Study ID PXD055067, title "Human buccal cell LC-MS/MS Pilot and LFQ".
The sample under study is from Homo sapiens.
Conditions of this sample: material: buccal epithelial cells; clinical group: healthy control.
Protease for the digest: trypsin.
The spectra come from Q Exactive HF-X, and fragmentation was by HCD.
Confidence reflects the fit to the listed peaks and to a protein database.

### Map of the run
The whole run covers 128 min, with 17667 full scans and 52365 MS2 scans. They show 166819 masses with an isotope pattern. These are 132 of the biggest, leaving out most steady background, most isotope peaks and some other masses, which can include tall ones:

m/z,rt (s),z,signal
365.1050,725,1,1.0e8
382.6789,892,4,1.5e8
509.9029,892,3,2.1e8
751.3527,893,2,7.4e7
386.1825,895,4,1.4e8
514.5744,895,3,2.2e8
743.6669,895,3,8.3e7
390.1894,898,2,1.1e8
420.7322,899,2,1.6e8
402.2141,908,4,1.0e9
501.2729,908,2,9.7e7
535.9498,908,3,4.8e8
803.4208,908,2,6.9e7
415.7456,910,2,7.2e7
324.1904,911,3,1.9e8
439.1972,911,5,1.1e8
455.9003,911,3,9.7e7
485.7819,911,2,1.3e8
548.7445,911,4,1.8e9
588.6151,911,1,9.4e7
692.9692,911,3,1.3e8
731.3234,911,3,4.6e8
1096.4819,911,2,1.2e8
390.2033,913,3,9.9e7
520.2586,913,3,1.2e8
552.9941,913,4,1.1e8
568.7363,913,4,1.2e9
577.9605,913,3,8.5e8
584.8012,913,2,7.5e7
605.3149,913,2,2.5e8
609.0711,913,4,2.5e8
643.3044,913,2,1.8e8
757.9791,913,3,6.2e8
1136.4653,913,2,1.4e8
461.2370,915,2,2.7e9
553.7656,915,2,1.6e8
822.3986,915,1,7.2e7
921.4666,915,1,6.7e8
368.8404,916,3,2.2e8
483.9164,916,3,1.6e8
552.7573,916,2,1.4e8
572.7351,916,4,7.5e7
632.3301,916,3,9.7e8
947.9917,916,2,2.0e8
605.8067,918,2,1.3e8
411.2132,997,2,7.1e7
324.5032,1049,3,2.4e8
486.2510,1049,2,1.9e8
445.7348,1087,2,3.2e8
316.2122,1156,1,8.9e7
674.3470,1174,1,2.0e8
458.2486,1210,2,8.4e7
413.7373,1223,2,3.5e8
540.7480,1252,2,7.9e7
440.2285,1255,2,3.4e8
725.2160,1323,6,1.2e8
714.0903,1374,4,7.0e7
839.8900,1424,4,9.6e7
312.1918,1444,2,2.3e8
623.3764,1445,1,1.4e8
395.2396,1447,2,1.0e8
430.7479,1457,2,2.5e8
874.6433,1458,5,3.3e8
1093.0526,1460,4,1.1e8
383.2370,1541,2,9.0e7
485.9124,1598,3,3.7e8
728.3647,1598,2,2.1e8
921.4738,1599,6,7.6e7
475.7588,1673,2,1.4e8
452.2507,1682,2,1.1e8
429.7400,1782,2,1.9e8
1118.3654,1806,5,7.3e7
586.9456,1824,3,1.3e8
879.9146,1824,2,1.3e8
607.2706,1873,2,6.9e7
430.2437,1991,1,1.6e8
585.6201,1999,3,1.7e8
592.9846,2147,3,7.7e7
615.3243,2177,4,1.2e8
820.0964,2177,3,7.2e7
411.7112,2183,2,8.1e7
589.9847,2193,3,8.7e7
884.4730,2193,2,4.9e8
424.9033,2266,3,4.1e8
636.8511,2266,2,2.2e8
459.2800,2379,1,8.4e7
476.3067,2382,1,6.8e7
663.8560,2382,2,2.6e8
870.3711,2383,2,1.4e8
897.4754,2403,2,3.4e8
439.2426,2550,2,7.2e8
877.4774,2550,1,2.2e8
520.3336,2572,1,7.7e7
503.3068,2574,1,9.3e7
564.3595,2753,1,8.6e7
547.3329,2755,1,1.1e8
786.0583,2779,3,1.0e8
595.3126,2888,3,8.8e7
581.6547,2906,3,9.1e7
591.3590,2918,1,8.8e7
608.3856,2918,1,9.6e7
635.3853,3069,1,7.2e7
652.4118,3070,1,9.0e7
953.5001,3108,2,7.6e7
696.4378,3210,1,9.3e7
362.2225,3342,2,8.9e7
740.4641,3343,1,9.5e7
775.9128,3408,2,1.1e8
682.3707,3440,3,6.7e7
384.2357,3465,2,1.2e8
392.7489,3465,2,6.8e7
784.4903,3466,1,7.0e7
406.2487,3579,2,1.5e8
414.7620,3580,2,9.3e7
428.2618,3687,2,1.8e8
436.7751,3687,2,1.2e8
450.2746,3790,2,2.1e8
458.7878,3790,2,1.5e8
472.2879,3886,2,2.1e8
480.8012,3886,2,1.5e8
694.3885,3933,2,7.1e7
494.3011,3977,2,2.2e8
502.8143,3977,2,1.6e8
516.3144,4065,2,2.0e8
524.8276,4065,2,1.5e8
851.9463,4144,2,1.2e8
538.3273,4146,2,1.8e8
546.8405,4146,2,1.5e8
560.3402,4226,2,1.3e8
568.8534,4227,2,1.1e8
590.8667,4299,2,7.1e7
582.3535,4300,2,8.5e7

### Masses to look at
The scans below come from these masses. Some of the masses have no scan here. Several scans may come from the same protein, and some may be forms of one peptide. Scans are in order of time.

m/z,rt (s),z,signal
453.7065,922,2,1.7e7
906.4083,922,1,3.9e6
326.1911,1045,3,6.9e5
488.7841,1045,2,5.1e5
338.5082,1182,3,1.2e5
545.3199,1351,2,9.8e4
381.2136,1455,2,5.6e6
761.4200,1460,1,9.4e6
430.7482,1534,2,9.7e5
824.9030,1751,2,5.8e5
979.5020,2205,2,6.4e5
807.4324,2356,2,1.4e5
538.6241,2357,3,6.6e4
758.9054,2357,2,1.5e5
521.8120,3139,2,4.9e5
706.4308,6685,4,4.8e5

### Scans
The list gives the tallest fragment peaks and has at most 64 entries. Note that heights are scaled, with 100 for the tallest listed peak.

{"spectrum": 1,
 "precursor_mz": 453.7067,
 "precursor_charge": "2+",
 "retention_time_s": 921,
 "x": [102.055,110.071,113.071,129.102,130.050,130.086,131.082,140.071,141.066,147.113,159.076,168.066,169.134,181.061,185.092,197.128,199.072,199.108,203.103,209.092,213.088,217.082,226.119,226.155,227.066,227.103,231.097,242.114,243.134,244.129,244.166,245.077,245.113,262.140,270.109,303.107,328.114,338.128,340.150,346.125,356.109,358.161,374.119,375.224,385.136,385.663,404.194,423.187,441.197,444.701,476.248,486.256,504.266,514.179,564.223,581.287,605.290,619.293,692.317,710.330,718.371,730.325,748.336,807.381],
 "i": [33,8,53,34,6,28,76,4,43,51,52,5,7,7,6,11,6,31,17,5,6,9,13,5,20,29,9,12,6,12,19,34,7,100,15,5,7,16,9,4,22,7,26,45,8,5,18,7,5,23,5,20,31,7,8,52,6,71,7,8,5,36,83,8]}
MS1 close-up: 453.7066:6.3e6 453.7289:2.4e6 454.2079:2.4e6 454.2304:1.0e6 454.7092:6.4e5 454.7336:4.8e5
Top candidate: GTEDELDK
Reliability: 0.99
Protein: Isoform 2 of Tropomyosin alpha-4 chain (TPM4, P67936-2) (or a close relative)
Peak assignments: y1 +K = 147.113, y2 +D = 262.140, y3 +L = 375.224, y4 +E = 504.266, y5 +D = 619.293, y6 +E = 748.336, b2 +GT = 159.076, y1-H2O = 129.102, y1-NH3 = 130.086, y2-H2O = 244.129, y2-NH3 = 245.113, y4-H2O = 486.256, y6-H2O = 730.325, b2-H2O = 141.066, b3-H2O = 270.109, b4-H2O = 385.136, b5-H2O = 514.179, a2 = 131.082, precursor-H2O++ = 444.701, int(TE-CO) = 203.103, int(TE-H2O) = 213.088, int(ED-CO) = 217.082, int(ED-H2O) = 227.066, int(TE) = 231.097, int(EL) = 243.134, int(ED) = 245.077, int(TED-H2O) = 328.114, int(DEL-H2O) = 340.150, int(TED) = 346.125, int(EDE-H2O) = 356.109, int(DEL) = 358.161, int(EDE) = 374.119, imm E = 102.055

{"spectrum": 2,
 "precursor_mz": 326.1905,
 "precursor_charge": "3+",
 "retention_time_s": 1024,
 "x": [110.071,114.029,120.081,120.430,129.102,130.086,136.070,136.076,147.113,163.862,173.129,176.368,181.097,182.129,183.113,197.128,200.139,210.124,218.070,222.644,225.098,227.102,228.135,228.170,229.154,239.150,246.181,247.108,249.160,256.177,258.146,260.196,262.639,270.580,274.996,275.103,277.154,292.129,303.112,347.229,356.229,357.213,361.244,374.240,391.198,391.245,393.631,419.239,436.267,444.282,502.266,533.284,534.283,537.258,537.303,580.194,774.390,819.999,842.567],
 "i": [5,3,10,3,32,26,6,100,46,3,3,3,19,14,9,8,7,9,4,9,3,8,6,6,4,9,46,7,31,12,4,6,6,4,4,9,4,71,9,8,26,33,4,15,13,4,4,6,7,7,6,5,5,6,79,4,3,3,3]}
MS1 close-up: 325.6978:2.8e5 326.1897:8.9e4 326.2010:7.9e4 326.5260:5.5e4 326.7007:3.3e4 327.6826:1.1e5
Top candidate: VRYNPSLK
Reliability: 0.99
Protein: Carbonic anhydrase 6 (CA6, P23280)
Peak assignments: y1 +K = 147.113, y2 +L = 260.196, y3 +S = 347.229, y4 +P = 444.282, y4++ = 222.644, b2 +VR = 256.177, b3 +Y = 419.239, b3++ = 210.124, b4 +N = 533.284, y1-H2O = 129.102, y1-NH3 = 130.086, b2-NH3 = 239.150, b2-NH3++ = 120.081, a3 = 391.245, imm Y = 136.076

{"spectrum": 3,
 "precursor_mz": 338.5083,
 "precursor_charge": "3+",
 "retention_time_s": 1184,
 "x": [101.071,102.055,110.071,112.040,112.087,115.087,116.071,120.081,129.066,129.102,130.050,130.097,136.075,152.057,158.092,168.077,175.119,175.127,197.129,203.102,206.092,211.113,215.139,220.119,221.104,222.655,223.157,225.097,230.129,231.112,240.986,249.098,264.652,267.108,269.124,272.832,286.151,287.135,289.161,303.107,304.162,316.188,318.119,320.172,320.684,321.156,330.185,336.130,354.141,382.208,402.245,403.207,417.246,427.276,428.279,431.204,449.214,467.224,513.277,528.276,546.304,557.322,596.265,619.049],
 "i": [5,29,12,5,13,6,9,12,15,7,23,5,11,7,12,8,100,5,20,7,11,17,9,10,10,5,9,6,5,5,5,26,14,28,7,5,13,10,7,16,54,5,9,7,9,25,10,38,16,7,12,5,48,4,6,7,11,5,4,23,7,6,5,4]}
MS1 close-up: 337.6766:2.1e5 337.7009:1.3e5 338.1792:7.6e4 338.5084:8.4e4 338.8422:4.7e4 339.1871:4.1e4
Top candidate: EHSLELER isolated at M+1
Reliability: 0.99
Protein: BICD family-like cargo adapter 2 (BICDL2, A1A5D9)
Peak assignments: y1 +R = 175.119, y2 +E = 304.162, y3 +L = 417.246, b2 +EH = 267.108, b3 +S = 354.141, b4 +L = 467.224, b5 +E = 596.265, y1-NH3 = 158.092, y2-H2O = 286.151, y2-NH3 = 287.135, y4-H2O = 528.276, b2-H2O = 249.098, b3-H2O = 336.130, b4-H2O = 449.214, a1 = 102.055, int(HS) = 225.097, imm H = 110.071, imm R-NH3 = 112.087

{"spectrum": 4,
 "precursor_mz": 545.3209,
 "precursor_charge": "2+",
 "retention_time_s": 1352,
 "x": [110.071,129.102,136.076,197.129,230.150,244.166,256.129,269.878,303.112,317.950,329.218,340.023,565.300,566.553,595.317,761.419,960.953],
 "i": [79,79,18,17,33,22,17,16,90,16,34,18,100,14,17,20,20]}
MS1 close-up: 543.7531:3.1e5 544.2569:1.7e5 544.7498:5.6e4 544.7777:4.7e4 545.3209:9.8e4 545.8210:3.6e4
Top candidate: TKVPVPGYTK
Reliability: 0.75
Protein: Small proline-rich protein 3 (SPRR3, Q9UBC9), if the peptide is right
Peak assignments: y5 = 565.300, y7 +PV = 761.419, b2 +TK = 230.150, b3 +V = 329.218, y1-H2O = 129.102, imm Y = 136.076

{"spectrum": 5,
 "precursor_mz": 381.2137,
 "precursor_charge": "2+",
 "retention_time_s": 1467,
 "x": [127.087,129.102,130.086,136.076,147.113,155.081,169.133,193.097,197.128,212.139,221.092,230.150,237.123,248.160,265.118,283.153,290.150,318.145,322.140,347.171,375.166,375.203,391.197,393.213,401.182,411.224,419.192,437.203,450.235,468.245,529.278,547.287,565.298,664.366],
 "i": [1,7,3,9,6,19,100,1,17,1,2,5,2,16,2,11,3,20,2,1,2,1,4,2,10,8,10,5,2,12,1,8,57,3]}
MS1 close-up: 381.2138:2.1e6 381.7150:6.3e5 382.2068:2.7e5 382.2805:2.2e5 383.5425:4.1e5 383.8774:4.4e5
Top candidate: PVPGYTK
Reliability: 0.99
Protein: Small proline-rich protein 3 (SPRR3, Q9UBC9)
Peak assignments: y1 +K = 147.113, y2 +T = 248.160, y3 +Y = 411.224, y4 +G = 468.245, y5 +P = 565.298, y5++ = 283.153, y6 +V = 664.366, b2 +PV = 197.128, y1-H2O = 129.102, y1-NH3 = 130.086, y2-H2O = 230.150, y3-H2O = 393.213, y4-H2O = 450.235, y5-H2O = 547.287, a2 = 169.133, int(PG-CO) = 127.087, int(PG) = 155.081, int(GY-CO) = 193.097, int(GY) = 221.092, int(YT-CO) = 237.123, int(YT) = 265.118, int(PGY) = 318.145, int(GYT) = 322.140, int(PGYT) = 419.192, imm Y = 136.076

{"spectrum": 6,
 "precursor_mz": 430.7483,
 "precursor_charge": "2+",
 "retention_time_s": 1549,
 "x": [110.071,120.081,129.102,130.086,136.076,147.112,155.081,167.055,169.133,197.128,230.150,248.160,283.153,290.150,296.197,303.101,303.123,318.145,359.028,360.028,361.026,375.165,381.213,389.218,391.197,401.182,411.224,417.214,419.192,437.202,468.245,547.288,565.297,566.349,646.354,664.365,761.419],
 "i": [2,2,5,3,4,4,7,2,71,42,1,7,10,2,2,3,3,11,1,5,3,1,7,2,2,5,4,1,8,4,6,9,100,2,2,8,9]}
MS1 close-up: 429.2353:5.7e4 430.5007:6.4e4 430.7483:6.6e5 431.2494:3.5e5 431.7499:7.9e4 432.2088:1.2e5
Against scan 5, the neutral mass is about 99.07 Da heavier. The peaks in common include scan 5's y1, y2, y3, y4, y5, y5++ and y6. Moved by the same mass: that scan's b2 to 296.197 (b3 here).
Top candidate: VPVPGYTK
Reliability: 0.99
Protein: Small proline-rich protein 3 (SPRR3, Q9UBC9)
Peak assignments: y1 +K = 147.112, y2 +T = 248.160, y3 +Y = 411.224, y4 +G = 468.245, y5 +P = 565.297, y5++ = 283.153, y6 +V = 664.365, y7 +P = 761.419, y7++ = 381.213, b2 +VP = 197.128, b3 +V = 296.197, y1-H2O = 129.102, y1-NH3 = 130.086, y2-H2O = 230.150, y5-H2O = 547.288, y6-H2O = 646.354, a2 = 169.133, int(PG) = 155.081, int(PGY) = 318.145, int(VPGY) = 417.214, int(PGYT) = 419.192, imm Y = 136.076

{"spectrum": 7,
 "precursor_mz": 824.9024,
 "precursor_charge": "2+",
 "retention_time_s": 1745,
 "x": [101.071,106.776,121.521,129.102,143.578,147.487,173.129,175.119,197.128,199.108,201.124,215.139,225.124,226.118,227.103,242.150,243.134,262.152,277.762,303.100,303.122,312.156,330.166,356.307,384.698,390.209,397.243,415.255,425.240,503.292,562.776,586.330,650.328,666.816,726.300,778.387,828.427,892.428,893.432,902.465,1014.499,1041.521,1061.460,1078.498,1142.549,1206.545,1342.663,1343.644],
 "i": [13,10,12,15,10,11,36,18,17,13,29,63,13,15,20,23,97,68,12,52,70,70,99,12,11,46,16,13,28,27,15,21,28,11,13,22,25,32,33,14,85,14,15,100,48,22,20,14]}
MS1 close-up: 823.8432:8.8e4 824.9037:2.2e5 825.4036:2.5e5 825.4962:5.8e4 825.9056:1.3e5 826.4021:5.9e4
Top candidate: LESLQGENQM[Oxidation]LQSR
Reliability: 0.99
Protein: BICD family-like cargo adapter 2 (BICDL2, A1A5D9)
Peak assignments: y1 +R = 175.119, y2 +S = 262.152, y3 +Q = 390.209, y4 +L = 503.292, y5 +M[Oxidation] = 650.328, y6 +Q = 778.387, y7 +N = 892.428, y9 +GE = 1078.498, y10 +Q = 1206.545, b2 +LE = 243.134, b3 +S = 330.166, y5-CH4SO = 586.330, y7-CH4SO = 828.427, y9-CH4SO = 1014.499, y9-NH3 = 1061.460, y10-CH4SO = 1142.549, y12-CH4SO = 1342.663, b2-H2O = 225.124, b3-H2O = 312.156, b4-H2O = 425.240, a2 = 215.139, int(SL-CO) = 173.129, int(SL) = 201.124, int(LQ) = 242.150, imm Q = 101.071, y7 isotope = 893.432

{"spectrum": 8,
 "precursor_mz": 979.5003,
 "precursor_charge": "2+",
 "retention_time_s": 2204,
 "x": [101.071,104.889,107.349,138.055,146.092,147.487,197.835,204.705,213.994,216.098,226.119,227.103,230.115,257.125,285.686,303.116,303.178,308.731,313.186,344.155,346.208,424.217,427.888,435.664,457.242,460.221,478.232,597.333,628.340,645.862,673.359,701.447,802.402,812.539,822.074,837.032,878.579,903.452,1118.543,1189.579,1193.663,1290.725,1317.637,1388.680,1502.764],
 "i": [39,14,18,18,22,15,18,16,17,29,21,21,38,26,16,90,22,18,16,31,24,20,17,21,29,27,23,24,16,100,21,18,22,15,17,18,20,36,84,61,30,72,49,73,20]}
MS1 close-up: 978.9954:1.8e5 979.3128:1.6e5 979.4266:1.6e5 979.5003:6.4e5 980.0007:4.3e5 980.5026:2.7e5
Top candidate: LSQQLAQASQTEQELQR
Reliability: 0.99
Protein: BICD family-like cargo adapter 2 (BICDL2, A1A5D9)
Peak assignments: y2 +QR = 303.178, y5 +QEL = 673.359, y6 +E = 802.402, y7 +T = 903.452, y9 +SQ = 1118.543, y10 +A = 1189.579, y11 +Q = 1317.637, y12 +A = 1388.680, b4 = 457.242, int(QLA) = 313.186, int(SQQ) = 344.155, imm Q = 101.071

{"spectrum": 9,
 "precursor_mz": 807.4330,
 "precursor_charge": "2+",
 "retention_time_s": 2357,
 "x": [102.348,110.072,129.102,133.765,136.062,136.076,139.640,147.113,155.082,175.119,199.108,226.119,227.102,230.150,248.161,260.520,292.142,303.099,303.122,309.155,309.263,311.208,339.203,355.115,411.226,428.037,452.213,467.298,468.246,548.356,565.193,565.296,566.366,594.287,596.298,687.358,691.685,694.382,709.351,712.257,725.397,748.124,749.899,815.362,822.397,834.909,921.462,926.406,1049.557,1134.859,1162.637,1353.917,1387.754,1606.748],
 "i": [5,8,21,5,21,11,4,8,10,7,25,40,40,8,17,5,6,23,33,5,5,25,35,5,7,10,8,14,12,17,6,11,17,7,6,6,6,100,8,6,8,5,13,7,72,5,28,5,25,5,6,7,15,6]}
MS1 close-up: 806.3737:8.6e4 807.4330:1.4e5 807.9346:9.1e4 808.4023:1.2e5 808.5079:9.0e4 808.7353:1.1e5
Top candidate: PEPGAIKVPEQGYTK
Reliability: 0.99
Protein: Small proline-rich protein 3 (SPRR3, Q9UBC9)
Peak assignments: y1 +K = 147.113, y2 +T = 248.161, y3 +Y = 411.226, y4 +G = 468.246, y5 +Q = 596.298, y7 +PE = 822.397, y8 +V = 921.462, y9 +K = 1049.557, y10 +I = 1162.637, y13 +PGA = 1387.754, y13++ = 694.382, b2 +PE = 227.102, b5 +PGA = 452.213, b6 +I = 565.296, y1-H2O = 129.102, y2-H2O = 230.150, y14-H2O++ = 749.899, a2 = 199.108, int(PG) = 155.082, int(PGA) = 226.119, int(PGAI) = 339.203, int(PGAIK) = 467.298, int(PGAIKV) = 566.366, imm Y = 136.076

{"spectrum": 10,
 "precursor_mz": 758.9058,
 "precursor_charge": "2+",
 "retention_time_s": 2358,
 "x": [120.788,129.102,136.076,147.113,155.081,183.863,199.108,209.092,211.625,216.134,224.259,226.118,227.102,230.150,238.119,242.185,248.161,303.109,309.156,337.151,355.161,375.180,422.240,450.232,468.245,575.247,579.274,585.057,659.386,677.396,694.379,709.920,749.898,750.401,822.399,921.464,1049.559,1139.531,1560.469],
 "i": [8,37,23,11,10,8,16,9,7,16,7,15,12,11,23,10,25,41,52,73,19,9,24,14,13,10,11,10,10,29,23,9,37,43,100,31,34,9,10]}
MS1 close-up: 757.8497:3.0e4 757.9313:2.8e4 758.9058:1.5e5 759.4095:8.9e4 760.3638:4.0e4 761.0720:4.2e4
Relative to scan 9, the neutral mass is about 97.05 Da lighter. The two peak together, so the shorter may have broken off the longer in the ion source. Shared peaks include that scan's y1, y2, y7, y8 and y13++. Moved by the same mass: that scan's b5 to 355.161 (b4 here), b6 to 468.245 (b5 here).
Top candidate: EPGAIKVPEQGYTK
Reliability: 0.99
Protein: Small proline-rich protein 3 (SPRR3, Q9UBC9)
Peak assignments: y1 +K = 147.113, y2 +T = 248.161, y7 = 822.399, y8 +V = 921.464, y13++ = 694.379, b2 +EP = 227.102, b4 +GA = 355.161, b5 +I = 468.245, b10 = 1049.559, y1-H2O = 129.102, y2-H2O = 230.150, y5-NH3 = 579.274, b2-H2O = 209.092, b4-H2O = 337.151, b5-H2O = 450.232, b7-H2O = 677.396, a2 = 199.108, precursor-H2O++ = 749.898, int(PG) = 155.081, int(PGA) = 226.118, int(IK) = 242.185, int(PEQGY) = 575.247, imm Y = 136.076, precursor-H2O++ isotope = 750.401

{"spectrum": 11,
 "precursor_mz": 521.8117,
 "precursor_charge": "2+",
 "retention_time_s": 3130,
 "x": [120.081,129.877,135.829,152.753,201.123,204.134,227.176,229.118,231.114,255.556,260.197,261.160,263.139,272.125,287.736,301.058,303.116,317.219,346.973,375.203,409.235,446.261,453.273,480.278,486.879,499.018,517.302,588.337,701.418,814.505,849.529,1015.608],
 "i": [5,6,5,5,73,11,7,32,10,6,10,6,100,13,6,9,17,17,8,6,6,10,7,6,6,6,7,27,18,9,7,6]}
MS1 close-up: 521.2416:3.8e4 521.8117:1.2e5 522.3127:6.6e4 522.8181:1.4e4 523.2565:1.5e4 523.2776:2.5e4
Top candidate: DLLLAAELGK
Reliability: 0.99
Protein: BICD family-like cargo adapter 2 (BICDL2, A1A5D9)
Peak assignments: y2 +GK = 204.134, y3 +L = 317.219, y4 +E = 446.261, y5 +A = 517.302, y6 +A = 588.337, y7 +L = 701.418, y8 +L = 814.505, b2 +DL = 229.118, a2 = 201.123, int(LL) = 227.176, int(AAE) = 272.125

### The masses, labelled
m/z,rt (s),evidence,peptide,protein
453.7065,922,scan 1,GTEDELDK,TPM4 (or a close relative)
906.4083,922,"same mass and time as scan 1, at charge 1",GTEDELDK,TPM4 (or a close relative)
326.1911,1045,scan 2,VRYNPSLK,CA6
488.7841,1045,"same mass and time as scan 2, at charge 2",VRYNPSLK,CA6
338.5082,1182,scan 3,EHSLELER isolated at M+1,BICDL2
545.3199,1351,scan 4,TKVPVPGYTK (uncertain),"SPRR3, if the peptide is right"
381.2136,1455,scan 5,PVPGYTK,SPRR3
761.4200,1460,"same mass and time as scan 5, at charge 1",PVPGYTK,SPRR3
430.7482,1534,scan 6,VPVPGYTK,SPRR3
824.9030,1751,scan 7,LESLQGENQM[Oxidation]LQSR,BICDL2
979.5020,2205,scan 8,LSQQLAQASQTEQELQR,BICDL2
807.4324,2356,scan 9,PEPGAIKVPEQGYTK,SPRR3
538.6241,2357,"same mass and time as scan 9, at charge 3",PEPGAIKVPEQGYTK,SPRR3
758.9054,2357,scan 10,EPGAIKVPEQGYTK,SPRR3
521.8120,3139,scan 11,DLLLAAELGK,BICDL2
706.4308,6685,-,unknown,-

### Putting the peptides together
- Scans 3, 7, 8 and 11: 4 peptides of BICD family-like cargo adapter 2 (BICDL2, A1A5D9). These scans cover residues 60-69, 160-176, 199-212 and 250-257 of its 508 residues.
- Scans 5, 6, 9 and 10: 4 peptides of Small proline-rich protein 3 (SPRR3, Q9UBC9). These scans cover residues 126-148 of its 169 residues. Scan 4 may belong here too.